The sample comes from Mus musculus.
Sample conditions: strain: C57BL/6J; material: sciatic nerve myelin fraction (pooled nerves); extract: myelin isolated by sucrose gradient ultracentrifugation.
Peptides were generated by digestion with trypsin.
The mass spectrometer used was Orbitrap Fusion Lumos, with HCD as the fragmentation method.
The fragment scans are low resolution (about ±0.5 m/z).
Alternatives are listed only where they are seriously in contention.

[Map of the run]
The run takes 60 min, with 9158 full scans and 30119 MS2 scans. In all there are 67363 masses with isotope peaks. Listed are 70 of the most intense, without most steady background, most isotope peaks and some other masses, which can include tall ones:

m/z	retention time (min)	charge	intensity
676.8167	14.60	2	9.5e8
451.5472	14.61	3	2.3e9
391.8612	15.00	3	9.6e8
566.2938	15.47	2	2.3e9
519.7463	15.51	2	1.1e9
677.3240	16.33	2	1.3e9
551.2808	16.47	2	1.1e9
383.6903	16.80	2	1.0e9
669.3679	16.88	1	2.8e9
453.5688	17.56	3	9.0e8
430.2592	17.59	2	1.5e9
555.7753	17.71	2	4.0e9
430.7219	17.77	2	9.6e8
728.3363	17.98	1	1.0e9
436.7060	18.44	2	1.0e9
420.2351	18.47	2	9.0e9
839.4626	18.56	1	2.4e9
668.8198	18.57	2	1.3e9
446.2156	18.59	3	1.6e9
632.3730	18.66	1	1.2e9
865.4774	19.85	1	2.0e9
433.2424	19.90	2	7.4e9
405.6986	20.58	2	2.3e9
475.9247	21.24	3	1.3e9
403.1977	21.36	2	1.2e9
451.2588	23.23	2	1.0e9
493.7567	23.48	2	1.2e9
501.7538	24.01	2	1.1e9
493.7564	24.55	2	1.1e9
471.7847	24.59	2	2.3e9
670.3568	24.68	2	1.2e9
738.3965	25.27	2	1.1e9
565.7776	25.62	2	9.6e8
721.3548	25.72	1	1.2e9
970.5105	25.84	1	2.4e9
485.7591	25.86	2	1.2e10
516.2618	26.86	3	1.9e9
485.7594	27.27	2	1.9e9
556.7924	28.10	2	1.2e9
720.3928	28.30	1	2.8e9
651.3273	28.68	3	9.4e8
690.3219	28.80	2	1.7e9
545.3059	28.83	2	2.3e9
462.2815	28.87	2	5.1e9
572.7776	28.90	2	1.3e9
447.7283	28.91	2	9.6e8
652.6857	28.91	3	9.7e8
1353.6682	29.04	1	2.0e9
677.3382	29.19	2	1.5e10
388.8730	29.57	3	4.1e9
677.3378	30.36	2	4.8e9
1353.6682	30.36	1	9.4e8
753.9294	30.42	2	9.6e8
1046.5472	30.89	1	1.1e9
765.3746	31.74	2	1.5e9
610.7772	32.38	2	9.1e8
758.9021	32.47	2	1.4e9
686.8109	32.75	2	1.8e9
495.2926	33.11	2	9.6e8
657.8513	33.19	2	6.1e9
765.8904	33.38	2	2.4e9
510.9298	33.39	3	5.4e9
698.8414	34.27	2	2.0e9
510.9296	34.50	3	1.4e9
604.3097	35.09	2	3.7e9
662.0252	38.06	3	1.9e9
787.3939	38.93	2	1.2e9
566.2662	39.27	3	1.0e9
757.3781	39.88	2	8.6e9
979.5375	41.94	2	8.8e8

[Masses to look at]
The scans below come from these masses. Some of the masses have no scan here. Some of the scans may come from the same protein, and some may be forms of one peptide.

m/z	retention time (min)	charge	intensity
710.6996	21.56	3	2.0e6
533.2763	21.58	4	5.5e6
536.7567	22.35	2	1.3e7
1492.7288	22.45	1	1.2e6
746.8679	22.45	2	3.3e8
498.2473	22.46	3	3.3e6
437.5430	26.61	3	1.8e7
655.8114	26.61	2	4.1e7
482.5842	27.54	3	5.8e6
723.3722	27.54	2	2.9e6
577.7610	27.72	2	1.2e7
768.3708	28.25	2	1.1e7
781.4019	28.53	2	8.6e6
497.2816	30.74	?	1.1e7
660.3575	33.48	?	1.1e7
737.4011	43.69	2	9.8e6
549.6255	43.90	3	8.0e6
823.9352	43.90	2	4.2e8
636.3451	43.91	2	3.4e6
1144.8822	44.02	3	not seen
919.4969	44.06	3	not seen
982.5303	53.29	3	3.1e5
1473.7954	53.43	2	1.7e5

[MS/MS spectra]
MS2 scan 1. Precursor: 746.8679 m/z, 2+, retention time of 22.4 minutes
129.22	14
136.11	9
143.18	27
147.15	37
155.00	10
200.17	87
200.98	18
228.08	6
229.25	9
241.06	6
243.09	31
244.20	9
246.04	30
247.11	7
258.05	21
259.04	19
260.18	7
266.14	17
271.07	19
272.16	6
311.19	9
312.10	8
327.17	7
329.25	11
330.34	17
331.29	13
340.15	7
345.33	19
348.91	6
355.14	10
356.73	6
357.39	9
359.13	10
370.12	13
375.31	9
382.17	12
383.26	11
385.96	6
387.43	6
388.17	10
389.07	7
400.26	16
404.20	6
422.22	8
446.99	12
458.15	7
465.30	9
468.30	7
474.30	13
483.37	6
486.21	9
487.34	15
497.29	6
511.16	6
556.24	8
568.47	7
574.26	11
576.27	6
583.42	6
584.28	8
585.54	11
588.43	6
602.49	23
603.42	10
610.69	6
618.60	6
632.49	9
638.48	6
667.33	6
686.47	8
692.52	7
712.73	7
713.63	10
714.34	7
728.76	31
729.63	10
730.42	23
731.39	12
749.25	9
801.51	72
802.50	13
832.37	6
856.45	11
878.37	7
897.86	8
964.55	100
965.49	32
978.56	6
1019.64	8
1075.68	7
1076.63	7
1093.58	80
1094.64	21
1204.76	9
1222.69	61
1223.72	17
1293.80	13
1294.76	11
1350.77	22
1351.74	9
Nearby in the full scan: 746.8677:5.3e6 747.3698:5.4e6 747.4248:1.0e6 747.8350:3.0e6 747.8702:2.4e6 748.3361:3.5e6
Proposed sequence: AAGAEEYAQQEVVK (prob. 99%)
Explained peaks:
129.22 y1-H2O
136.11 Y immonium
143.18 b2
147.15 y1
200.17 b3
229.25 y2-NH3
271.07 b4
345.33 y3
382.17 b5-H2O
400.26 b5
474.30 y4
511.16 b6-H2O
602.49 y5
603.42 y5 isotope
730.42 y6
731.39 y6 isotope
801.51 y7
802.50 y7 isotope
964.55 y8
965.49 y8 isotope
1019.64 b10
1075.68 y9-H2O
1076.63 y9-NH3
1093.58 y9
1094.64 y9 isotope
1222.69 y10
1223.72 y10 isotope
1293.80 y11
1294.76 y11 isotope
1350.77 y12
1351.74 y12 isotope

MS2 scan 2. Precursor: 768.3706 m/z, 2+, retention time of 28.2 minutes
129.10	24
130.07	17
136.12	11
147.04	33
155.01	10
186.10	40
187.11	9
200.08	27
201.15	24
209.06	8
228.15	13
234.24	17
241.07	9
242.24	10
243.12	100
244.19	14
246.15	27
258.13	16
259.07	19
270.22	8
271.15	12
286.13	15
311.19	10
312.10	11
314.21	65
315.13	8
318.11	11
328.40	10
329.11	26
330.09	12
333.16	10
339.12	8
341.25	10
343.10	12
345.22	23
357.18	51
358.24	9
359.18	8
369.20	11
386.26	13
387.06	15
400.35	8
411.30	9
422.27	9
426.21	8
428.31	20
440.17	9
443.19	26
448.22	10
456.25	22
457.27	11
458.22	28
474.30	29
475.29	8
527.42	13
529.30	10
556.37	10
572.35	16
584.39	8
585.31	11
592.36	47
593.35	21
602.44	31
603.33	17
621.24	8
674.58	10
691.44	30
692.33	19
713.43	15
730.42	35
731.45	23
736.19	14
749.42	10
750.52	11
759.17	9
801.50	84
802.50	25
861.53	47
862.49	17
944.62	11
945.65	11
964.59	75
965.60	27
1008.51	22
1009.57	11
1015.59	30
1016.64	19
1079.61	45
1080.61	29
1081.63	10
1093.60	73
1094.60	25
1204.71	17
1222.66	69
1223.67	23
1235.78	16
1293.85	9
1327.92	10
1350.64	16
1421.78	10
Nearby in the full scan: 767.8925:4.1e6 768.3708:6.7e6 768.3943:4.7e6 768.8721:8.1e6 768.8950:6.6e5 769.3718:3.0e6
Against scan 1, this peptide measures about 43.01 Da heavier. The peaks in common include scan 1's y4, y5, y6, y7, y8, y9, y10 and y12. Moved by the same mass: that scan's b2 to 186.10, b3 to 243.12, b4 to 314.21, b5 to 443.19.
Proposed sequence: (+43.01)-AAGAEEYAQQEVVK (prob. 90%)
Explained peaks:
129.10 y1-H2O
136.12 Y immonium
147.04 y1
186.10 b2
228.15 y2-H2O
243.12 b3
246.15 y2
286.13 a4
314.21 b4
345.22 y3
426.21 b5-NH3
443.19 b5
456.25 y4-H2O
474.30 y4
475.29 y4 isotope
572.35 b6
584.39 y5-H2O
585.31 y5-NH3
602.44 y5
713.43 y6-NH3
730.42 y6
801.50 y7
802.50 y7 isotope
964.59 y8
965.60 y8 isotope
1093.60 y9
1094.60 y9 isotope
1222.66 y10
1223.67 y10 isotope
1350.64 y12
1421.78 y13

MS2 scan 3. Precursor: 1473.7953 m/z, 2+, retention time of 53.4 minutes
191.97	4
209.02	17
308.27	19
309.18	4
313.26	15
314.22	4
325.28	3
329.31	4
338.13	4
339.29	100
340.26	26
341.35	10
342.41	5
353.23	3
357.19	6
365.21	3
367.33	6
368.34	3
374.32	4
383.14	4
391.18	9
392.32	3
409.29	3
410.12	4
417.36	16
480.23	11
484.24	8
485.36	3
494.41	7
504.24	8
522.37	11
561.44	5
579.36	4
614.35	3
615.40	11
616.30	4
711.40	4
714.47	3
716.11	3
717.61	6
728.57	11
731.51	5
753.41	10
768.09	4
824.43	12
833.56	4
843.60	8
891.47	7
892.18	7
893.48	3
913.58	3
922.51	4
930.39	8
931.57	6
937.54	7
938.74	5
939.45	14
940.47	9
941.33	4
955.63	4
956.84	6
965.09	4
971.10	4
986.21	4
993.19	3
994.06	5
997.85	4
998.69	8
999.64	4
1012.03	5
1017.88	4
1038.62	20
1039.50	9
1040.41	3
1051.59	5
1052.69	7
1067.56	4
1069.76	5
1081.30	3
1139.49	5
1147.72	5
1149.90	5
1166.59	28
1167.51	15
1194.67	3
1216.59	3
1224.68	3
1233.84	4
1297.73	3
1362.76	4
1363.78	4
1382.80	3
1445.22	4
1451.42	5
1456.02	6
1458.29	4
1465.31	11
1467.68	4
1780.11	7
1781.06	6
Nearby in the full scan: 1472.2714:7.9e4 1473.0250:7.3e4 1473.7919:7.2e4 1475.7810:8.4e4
Proposed sequence: AHVTLGCAADVQPVQTGLDLLDILQQVK selected as M+1 (prob. 99%)
Explained peaks:
209.02 b2
308.27 b3
357.19 y3-NH3
374.32 y3
391.18 b4-H2O
409.29 b4
484.24 y4-H2O
494.41 a5
504.24 b5-H2O
522.37 b5
561.44 b6-H2O
579.36 b6
615.40 y5
616.30 y5 isotope
711.40 y6-NH3
728.57 y6
753.41 b8
824.43 b9
843.60 y7
939.45 b10
940.47 b10 isotope
1038.62 b11
1039.50 b11 isotope
1051.59 y9-H2O
1069.76 y9
1166.59 b12
1167.51 b12 isotope
1297.73 y11
1362.76 b14
1456.02 y13
1780.11 y16
1781.06 y16 isotope

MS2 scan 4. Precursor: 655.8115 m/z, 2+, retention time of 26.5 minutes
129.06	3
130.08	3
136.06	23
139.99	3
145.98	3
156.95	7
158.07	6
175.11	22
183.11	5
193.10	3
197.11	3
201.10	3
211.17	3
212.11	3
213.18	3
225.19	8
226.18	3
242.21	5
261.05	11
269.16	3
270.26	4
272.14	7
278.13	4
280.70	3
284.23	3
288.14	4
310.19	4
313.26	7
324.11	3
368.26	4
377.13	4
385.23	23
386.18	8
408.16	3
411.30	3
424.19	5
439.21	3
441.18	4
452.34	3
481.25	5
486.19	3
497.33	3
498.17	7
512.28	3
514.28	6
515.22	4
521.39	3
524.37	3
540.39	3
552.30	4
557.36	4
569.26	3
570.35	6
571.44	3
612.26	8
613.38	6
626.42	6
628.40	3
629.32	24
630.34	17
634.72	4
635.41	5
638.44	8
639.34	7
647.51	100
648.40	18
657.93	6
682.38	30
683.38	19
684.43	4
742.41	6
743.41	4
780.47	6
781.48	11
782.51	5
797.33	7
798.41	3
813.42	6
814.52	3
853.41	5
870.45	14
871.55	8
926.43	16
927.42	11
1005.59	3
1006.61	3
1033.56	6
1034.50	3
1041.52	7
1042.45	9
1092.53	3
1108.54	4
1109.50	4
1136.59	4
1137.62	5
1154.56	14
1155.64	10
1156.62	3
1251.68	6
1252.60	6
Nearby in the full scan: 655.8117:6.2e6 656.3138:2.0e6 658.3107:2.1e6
Proposed sequence: RLDEDLAGYCR (prob. 99%)
Explained peaks:
129.06 a1
136.06 Y immonium
175.11 y1
242.21 a2
261.05 y2-NH3
270.26 b2
278.13 y2
368.26 b3-NH3
385.23 b3
386.18 b3 isotope
424.19 y3-NH3
441.18 y3
481.25 y4-NH3
497.33 b4-NH3
498.17 y4
514.28 b4
552.30 y5-NH3
569.26 y5
612.26 b5-NH3
629.32 b5
682.38 y6
742.41 b6
743.41 b6 isotope
797.33 y7
798.41 y7 isotope
813.42 b7
814.52 b7 isotope
853.41 b8-NH3
870.45 b8
871.55 b8 isotope
926.43 y8
927.42 y8 isotope
1033.56 b9
1034.50 b9 isotope
1041.52 y9
1108.54 a10
1154.56 y10
1155.64 y10 isotope

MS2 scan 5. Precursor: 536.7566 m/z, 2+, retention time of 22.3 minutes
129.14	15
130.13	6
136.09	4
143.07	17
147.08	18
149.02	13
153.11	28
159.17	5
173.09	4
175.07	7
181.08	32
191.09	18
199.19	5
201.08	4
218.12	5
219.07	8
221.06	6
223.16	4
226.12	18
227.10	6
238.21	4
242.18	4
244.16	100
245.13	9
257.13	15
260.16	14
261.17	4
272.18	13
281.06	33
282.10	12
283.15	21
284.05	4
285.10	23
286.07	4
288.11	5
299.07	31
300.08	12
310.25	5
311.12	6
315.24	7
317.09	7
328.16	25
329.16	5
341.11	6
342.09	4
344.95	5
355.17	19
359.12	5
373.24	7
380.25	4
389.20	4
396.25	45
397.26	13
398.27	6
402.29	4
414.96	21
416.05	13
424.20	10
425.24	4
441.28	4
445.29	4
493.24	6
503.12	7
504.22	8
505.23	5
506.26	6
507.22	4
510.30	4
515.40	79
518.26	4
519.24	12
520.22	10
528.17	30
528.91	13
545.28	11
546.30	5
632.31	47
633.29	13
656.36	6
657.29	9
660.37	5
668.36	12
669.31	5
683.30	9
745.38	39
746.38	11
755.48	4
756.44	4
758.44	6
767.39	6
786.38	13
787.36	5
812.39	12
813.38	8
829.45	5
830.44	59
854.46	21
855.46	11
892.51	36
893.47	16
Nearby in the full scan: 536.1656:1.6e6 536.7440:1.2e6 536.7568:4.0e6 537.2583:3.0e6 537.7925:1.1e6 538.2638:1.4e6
Proposed sequence: (+43.01)-HFISGDEPK (prob. 85%)
Explained peaks:
129.14 y1-H2O
147.08 y1
153.11 a1
181.08 b1
226.12 y2-H2O
244.16 y2
328.16 b2
355.17 y3-H2O
373.24 y3
441.28 b3
510.30 b4-H2O
545.28 y5
546.30 y5 isotope
632.31 y6
633.29 y6 isotope
745.38 y7
746.38 y7 isotope
829.45 b7
892.51 y8
893.47 y8 isotope

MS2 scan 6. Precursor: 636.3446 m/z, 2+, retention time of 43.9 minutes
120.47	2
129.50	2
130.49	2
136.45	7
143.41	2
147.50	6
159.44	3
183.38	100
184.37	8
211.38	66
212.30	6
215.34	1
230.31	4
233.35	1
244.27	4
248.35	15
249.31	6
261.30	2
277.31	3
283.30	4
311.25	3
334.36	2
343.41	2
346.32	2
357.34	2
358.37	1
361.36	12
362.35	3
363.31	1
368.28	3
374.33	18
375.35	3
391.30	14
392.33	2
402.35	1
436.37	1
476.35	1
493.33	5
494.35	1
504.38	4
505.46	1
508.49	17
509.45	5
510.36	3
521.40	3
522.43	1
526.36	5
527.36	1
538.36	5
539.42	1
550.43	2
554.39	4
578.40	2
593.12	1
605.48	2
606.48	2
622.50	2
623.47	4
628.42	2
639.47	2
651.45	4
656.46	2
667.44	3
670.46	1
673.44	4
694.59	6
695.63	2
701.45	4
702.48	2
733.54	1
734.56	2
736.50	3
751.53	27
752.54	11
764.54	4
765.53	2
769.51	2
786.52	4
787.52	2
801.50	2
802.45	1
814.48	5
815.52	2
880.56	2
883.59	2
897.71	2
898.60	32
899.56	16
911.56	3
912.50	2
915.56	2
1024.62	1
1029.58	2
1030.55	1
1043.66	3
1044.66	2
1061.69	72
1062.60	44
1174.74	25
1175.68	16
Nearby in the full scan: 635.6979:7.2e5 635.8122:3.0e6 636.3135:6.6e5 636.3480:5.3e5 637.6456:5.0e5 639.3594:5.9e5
Proposed sequence: PLYFGWFLTK (prob. 99%)
Explained peaks:
183.38 a2
211.38 b2
230.31 y2-H2O
248.35 y2
361.36 y3
362.35 y3 isotope
374.33 b3
375.35 b3 isotope
493.33 a4
508.49 y4
509.45 y4 isotope
521.40 b4
522.43 b4 isotope
578.40 b5
694.59 y5
695.63 y5 isotope
736.50 a6
751.53 y6
752.54 y6 isotope
764.54 b6
765.53 b6 isotope
898.60 y7
899.56 y7 isotope
911.56 b7
912.50 b7 isotope
1043.66 y8-H2O
1061.69 y8
1062.60 y8 isotope
1174.74 y9
1175.68 y9 isotope

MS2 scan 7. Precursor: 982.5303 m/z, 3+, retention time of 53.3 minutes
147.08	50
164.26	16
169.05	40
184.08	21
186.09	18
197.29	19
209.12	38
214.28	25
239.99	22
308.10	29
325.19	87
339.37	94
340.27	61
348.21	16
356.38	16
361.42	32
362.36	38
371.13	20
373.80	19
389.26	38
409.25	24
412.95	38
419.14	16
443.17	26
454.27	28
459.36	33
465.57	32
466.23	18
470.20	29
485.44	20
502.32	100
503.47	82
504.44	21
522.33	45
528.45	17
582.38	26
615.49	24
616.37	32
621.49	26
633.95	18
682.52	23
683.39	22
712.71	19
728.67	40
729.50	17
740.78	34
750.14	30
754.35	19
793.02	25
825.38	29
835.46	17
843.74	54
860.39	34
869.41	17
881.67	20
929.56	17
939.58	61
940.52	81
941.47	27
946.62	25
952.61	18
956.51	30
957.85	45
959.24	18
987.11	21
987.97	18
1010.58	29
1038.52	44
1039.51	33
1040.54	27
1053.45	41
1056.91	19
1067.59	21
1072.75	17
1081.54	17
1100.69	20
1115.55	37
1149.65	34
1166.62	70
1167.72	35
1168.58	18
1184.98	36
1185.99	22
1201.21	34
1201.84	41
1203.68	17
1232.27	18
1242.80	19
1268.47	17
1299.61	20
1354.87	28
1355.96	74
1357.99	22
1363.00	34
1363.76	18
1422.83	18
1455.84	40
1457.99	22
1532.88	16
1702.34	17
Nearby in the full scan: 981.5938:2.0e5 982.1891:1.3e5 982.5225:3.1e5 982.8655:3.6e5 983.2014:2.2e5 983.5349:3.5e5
Proposed sequence: AHVTLGCAADVQPVQTGLDLLDILQQVK (prob. 99%)
Explained peaks:
147.08 y1
209.12 b2
308.10 b3
409.25 b4
412.95 b9 2+
470.20 b10 2+
502.32 y4
522.33 b5
615.49 y5
728.67 y6 or y13 2+
881.67 b18 2+ or y16-H2O 2+
956.51 y8
1010.58 a11
1038.52 b11
1039.51 b11 isotope
1100.69 b22-H2O 2+
1166.62 b12
1167.72 b12 isotope
1203.68 y23-H2O 2+
1354.87 y12
1455.84 y13

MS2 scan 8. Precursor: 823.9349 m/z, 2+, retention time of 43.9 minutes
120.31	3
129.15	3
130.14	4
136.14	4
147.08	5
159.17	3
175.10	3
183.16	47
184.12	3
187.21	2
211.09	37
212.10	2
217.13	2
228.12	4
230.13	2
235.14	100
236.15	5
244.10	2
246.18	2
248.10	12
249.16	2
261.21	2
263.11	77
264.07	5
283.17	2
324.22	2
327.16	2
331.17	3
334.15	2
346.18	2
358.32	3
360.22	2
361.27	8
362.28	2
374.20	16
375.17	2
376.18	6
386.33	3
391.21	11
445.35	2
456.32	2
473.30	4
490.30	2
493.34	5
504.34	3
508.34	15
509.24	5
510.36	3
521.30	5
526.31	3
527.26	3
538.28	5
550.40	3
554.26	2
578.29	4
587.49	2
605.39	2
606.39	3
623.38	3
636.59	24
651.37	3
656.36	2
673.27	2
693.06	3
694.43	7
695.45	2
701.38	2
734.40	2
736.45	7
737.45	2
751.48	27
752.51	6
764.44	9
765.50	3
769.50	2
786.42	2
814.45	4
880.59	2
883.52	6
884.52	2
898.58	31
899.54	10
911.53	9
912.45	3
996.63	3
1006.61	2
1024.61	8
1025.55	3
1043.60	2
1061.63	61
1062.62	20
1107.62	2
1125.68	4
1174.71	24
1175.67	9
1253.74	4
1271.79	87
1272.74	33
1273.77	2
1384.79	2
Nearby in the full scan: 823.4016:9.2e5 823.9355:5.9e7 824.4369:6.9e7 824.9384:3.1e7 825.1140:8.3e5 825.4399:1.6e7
Compared with scan 6, this peptide measures about 375.18 Da heavier. The two peak together, so the shorter may have broken off the longer in the ion source. The peaks in common include that scan's y2, y3, y4, y5, y6, y7, y8 and y9.
Proposed sequence: DFLPLYFGWFLTK (prob. 99%)
Explained peaks:
129.15 y1-H2O
130.14 y1-NH3
136.14 Y immonium
147.08 y1
159.17 W immonium
230.13 y2-H2O
235.14 a2
248.10 y2
263.11 b2
358.32 b3-H2O
361.27 y3
362.28 y3 isotope
376.18 b3
473.30 b4
508.34 y4
509.24 y4 isotope
636.59 y10 2+
693.06 y11 2+
694.43 y5
695.45 y5 isotope
751.48 y6
752.51 y6 isotope
898.58 y7
899.54 y7 isotope
1043.60 y8-H2O
1061.63 y8
1062.62 y8 isotope
1174.71 y9
1175.67 y9 isotope
1253.74 y10-H2O
1271.79 y10
1272.74 y10 isotope

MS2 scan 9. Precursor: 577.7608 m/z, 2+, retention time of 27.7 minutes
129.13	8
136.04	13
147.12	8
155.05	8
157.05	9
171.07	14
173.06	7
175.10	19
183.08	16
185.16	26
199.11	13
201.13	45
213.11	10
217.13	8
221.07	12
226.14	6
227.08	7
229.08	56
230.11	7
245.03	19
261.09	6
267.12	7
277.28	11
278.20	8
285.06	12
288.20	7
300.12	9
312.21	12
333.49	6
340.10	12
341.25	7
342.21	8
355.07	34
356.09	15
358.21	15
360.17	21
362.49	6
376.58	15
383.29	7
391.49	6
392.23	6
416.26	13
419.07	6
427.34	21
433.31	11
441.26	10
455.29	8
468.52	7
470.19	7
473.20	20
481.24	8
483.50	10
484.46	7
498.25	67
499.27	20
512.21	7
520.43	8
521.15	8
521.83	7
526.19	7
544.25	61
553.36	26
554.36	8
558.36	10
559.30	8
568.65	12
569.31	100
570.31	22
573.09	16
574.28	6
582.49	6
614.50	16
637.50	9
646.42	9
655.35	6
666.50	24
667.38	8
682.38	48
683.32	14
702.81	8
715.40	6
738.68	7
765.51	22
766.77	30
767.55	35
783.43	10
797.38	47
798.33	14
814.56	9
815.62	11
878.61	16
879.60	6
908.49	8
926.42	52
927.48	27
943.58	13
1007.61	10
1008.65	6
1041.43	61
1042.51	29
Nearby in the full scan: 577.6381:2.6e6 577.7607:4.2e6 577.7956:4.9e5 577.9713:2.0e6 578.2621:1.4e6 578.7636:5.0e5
Compared with scan 4, the neutral mass is about 156.10 Da lighter. The peaks in common include that scan's y1, y3, y4, y5, y6, y7, y8 and y9. Moved by the same mass: that scan's b3 to 229.08 (b2 here), b4 to 358.21 (b3 here), b5 to 473.20 (b4 here).
Proposed sequence: LDEDLAGYCR (prob. 99%)
Explained peaks:
136.04 Y immonium
157.05 y1-H2O
175.10 y1
201.13 a2
229.08 b2
261.09 y2-NH3
340.10 b3-H2O
358.21 b3
441.26 y3
455.29 b4-H2O
473.20 b4
481.24 y4-NH3
498.25 y4
499.27 y4 isotope
568.65 parent-H2O 2+
569.31 y5
570.31 y5 isotope
682.38 y6
683.32 y6 isotope
797.38 y7
798.33 y7 isotope
908.49 y8-H2O
926.42 y8
927.48 y8 isotope
1041.43 y9
1042.51 y9 isotope

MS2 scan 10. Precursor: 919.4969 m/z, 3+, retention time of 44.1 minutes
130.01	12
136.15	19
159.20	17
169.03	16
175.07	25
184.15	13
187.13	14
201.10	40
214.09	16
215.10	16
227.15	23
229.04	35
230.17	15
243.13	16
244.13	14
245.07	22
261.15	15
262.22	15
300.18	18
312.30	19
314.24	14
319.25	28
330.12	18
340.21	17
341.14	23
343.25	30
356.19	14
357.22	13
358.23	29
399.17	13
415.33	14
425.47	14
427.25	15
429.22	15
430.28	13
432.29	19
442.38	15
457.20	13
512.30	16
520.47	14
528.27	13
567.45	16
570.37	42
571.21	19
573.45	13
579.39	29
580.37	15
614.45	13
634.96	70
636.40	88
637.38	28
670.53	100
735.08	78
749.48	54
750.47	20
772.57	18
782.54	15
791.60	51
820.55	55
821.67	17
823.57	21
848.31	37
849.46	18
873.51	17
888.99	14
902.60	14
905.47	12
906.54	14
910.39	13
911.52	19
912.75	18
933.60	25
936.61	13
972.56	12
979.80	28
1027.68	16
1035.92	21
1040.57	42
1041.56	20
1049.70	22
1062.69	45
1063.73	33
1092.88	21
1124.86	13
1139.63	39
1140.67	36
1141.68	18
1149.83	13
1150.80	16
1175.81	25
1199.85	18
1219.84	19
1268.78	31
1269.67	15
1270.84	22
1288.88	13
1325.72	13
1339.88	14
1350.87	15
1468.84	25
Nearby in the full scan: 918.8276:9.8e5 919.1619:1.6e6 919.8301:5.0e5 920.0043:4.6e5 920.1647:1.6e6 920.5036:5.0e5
Proposed sequence: VPGTVLSQEEVEAELIELALGFLGSR (prob. 95%)
Explained peaks:
175.07 y1
262.22 y2
319.25 y3
415.33 y4-NH3
432.29 y4
567.45 b6
570.37 b11 2+
579.39 y5
634.96 b12 2+
636.40 y6
637.38 y6 isotope
670.53 b13 2+
735.08 b14 2+
749.48 y7
750.47 y7 isotope
782.54 b8
791.60 b15 2+
820.55 y8
821.67 y8 isotope
848.31 b16 2+
911.52 b9
933.60 y9
1040.57 b10
1041.56 b10 isotope
1062.69 y10
1063.73 y10 isotope
1139.63 b11
1175.81 y11
1219.84 b23 2+
1268.78 b12
1269.67 b12 isotope
1270.84 y12-H2O
1288.88 y12
1468.84 b14

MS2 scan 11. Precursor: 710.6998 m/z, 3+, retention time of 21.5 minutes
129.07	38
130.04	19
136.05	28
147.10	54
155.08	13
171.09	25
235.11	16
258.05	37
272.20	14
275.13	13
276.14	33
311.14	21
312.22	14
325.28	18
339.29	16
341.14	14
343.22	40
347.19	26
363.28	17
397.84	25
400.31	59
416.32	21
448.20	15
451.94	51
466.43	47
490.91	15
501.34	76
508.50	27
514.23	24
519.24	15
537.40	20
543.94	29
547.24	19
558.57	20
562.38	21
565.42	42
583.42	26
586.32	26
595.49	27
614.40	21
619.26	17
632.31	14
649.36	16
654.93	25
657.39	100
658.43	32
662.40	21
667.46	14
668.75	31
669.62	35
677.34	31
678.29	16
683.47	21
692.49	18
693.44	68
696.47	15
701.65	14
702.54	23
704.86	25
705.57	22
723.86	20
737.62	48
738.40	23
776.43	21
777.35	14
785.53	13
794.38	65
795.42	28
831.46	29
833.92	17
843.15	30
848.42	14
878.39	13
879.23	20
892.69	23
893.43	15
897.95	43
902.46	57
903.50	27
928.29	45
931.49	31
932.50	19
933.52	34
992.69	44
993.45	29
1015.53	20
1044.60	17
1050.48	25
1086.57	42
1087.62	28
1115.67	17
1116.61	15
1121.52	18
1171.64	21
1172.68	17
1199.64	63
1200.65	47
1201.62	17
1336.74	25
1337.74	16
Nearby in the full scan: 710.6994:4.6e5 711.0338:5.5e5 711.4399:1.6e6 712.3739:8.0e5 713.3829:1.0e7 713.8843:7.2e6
Proposed sequence: RDQNYPGAIAIHHPNVAEK (prob. 99%)
Explained peaks:
129.07 a1 or y1-H2O
136.05 Y immonium
147.10 y1
272.20 b2
276.14 y2
339.29 b5 2+
347.19 y3
397.84 y7 2+
400.31 b3
416.32 b7 2+
451.94 b8 2+
466.43 y8 2+
508.50 b9 2+
514.23 b4
543.94 b10 2+
558.57 y10 2+
649.36 a5
657.39 y6
658.43 y6 isotope
668.75 b12 2+
677.34 b5
678.29 b5 isotope
704.86 parent-H2O 3+
737.62 b13 2+
776.43 y7-H2O
777.35 y7-H2O isotope
794.38 y7
795.42 y7 isotope
831.46 b7
833.92 b15-H2O 2+
843.15 b15 2+
892.69 b16 2+
902.46 b8
903.50 b8 isotope
928.29 b17 2+
931.49 y8
932.50 y8 isotope
992.69 b18 2+
1015.53 b9
1044.60 y9
1086.57 b10
1087.62 b10 isotope
1115.67 y10
1116.61 y10 isotope
1199.64 b11
1200.65 b11 isotope
1336.74 b12
1337.74 b12 isotope

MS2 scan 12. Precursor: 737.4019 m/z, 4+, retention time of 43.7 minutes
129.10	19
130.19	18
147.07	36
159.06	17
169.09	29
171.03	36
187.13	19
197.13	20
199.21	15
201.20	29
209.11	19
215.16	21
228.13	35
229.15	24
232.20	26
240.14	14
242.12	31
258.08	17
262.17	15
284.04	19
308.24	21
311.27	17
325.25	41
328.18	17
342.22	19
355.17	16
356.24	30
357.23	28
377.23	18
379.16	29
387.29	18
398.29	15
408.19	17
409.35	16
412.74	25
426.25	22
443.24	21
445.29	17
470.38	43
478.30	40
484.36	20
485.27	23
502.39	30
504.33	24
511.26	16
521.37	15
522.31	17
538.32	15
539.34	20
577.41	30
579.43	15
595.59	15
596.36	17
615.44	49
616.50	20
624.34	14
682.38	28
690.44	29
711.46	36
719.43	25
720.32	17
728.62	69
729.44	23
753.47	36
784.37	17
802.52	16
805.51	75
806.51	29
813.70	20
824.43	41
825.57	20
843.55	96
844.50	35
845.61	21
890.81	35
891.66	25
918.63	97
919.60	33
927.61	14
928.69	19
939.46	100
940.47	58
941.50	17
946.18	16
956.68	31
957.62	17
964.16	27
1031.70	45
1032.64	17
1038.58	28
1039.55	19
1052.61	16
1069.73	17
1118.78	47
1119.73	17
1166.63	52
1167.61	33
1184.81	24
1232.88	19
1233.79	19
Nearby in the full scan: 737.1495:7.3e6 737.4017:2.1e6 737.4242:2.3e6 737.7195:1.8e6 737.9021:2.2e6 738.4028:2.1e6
Proposed sequence: AHVTLGCAADVQPVQTGLDLLDILQQVK selected as M+1 (prob. 99%)
Explained peaks:
147.07 y1
209.11 b2
228.13 y2-H2O
308.24 b3
356.24 y3-H2O
377.23 b8 2+
412.74 b9 2+
470.38 b10 2+
484.36 y4-H2O
502.39 y4
504.33 b5-H2O
522.31 b5
579.43 b6
615.44 y5
616.50 y5 isotope
682.38 b7
728.62 y6 or y13 2+
753.47 b8
824.43 b9
843.55 y7
844.50 y7 isotope
890.81 y16 2+
939.46 b10
940.47 b10 isotope
956.68 y8
957.62 y8 isotope
1038.58 b11
1039.55 b11 isotope
1069.73 y9
1166.63 b12
1167.61 b12 isotope
1184.81 y10

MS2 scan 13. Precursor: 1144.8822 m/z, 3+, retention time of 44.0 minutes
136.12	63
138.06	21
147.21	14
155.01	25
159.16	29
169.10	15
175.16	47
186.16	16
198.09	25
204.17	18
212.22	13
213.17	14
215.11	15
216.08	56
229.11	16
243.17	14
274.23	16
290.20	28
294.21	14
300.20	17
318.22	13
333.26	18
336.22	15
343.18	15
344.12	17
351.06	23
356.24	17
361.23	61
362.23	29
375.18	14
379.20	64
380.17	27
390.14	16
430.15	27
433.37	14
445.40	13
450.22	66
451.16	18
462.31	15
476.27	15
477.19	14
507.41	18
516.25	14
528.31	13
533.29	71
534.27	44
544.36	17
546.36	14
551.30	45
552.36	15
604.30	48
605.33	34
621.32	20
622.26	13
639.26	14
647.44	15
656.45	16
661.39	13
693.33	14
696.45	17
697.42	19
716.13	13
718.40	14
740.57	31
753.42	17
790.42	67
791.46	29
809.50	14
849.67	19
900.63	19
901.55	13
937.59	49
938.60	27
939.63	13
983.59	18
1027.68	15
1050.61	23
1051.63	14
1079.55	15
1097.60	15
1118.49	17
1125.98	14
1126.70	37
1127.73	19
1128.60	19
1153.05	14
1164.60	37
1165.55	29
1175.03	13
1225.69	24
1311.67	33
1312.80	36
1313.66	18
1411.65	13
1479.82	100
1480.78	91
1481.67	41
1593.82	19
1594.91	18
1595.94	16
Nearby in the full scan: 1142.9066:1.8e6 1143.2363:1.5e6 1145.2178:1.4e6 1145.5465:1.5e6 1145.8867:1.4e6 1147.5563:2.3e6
Proposed sequence: (+43.01)-ATYATSDFTLLELNNAANPAFNLFWAGWDR (prob. 90%)
Explained peaks:
136.12 Y immonium
159.16 W immonium
175.16 y1
198.09 b2-H2O
216.08 b2
290.20 y2
361.23 b3-H2O
379.20 b3
450.22 b4
451.16 b4 isotope
476.27 y3
516.25 y4-NH3
533.29 y4
551.30 b5
552.36 b5 isotope
604.30 y5
656.45 y10 2+
740.57 y12 2+
753.42 b7
790.42 y6
791.46 y6 isotope
849.67 b15 2+
937.59 y7
938.60 y7 isotope
1050.61 y8
1051.63 y8 isotope
1164.60 y9
1165.55 y9 isotope
1311.67 y10
1479.82 y12
1480.78 y12 isotope
1593.82 y13
1594.91 y13 isotope

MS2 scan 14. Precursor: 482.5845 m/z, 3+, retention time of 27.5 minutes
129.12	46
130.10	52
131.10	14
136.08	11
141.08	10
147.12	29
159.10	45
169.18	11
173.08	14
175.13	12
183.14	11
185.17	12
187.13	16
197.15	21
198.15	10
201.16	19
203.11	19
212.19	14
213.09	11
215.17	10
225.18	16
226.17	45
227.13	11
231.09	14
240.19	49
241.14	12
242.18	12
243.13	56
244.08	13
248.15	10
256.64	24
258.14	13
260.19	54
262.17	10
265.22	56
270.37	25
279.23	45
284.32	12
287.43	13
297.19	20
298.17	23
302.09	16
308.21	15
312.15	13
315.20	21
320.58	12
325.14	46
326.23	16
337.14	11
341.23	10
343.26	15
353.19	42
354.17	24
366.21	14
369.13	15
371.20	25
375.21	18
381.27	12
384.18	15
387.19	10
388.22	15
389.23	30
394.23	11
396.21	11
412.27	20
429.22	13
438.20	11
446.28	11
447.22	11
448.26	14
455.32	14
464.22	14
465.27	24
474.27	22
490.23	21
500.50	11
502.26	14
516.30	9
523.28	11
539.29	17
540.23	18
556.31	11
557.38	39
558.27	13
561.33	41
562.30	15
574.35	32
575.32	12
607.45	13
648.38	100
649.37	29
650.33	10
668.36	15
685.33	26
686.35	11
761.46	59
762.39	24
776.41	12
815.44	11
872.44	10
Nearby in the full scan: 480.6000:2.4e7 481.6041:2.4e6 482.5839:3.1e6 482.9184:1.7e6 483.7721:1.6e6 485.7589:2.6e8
Proposed sequence: KNQWQLSADDLK (prob. 99%)
Explained peaks:
129.12 y1-H2O
147.12 y1
159.10 W immonium
215.17 a2
225.18 b2-H2O
226.17 b2-NH3
243.13 b2
260.19 y2
279.23 b4 2+
325.14 y6 2+
343.26 a3 or b5 2+
353.19 b3-H2O
371.20 b3
375.21 y3
381.27 y7 2+
490.23 y4
539.29 b4-H2O
540.23 b4-NH3
557.38 b4
558.27 b4 isotope
561.33 y5
562.30 y5 isotope
648.38 y6
649.37 y6 isotope
668.36 b5-NH3
685.33 b5
686.35 b5 isotope
761.46 y7
762.39 y7 isotope

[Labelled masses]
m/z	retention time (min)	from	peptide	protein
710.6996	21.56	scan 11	RDQNYPGAIAIHHPNVAEK	Protease 1 (P15636) of Achromobacter lyticus, a contaminant
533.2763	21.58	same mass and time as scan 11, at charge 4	RDQNYPGAIAIHHPNVAEK	Protease 1 (P15636) of Achromobacter lyticus, a contaminant
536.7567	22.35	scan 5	(+43.01)-HFISGDEPK	Cnp
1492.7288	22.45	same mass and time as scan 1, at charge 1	AAGAEEYAQQEVVK	Cnp
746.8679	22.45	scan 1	AAGAEEYAQQEVVK	Cnp
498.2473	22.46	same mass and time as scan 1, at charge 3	AAGAEEYAQQEVVK	Cnp
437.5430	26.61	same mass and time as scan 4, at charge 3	RLDEDLAGYCR	Cnp
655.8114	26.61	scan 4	RLDEDLAGYCR	Cnp
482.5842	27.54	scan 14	KNQWQLSADDLK	Cnp
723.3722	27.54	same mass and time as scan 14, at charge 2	KNQWQLSADDLK	Cnp
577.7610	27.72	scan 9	LDEDLAGYCR	Cnp
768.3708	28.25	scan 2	(+43.01)-AAGAEEYAQQEVVK	Cnp
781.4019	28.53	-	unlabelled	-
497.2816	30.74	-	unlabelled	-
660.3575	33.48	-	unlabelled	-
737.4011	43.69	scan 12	AHVTLGCAADVQPVQTGLDLLDILQQVK selected as M+1	Cnp
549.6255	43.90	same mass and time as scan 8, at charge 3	DFLPLYFGWFLTK	Cnp
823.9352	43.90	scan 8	DFLPLYFGWFLTK	Cnp
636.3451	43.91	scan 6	PLYFGWFLTK	Cnp
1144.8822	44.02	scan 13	(+43.01)-ATYATSDFTLLELNNAANPAFNLFWAGWDR	Protease 1 (P15636) of Achromobacter lyticus, a contaminant
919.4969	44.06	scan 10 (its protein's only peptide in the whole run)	VPGTVLSQEEVEAELIELALGFLGSR	Ppm1f (rests on one peptide)
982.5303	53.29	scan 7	AHVTLGCAADVQPVQTGLDLLDILQQVK	Cnp
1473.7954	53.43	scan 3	AHVTLGCAADVQPVQTGLDLLDILQQVK selected as M+1	Cnp

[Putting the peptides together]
- Scans 1, 2, 3, 4, 5, 6, 7, 8, 9, 12 and 14: 8 peptides of 2',3'-cyclic-nucleotide 3'-phosphodiesterase (Cnp, P16330). These scans cover residues 102-112, 163-174, 183-195, 224-232, 261-274 and 328-355 of its 420 residues.
- Scans 11 and 13: 2 peptides of Protease 1 (P15636, Achromobacter lyticus), a common contaminant. These scans cover residues 312-360 of its 653 residues.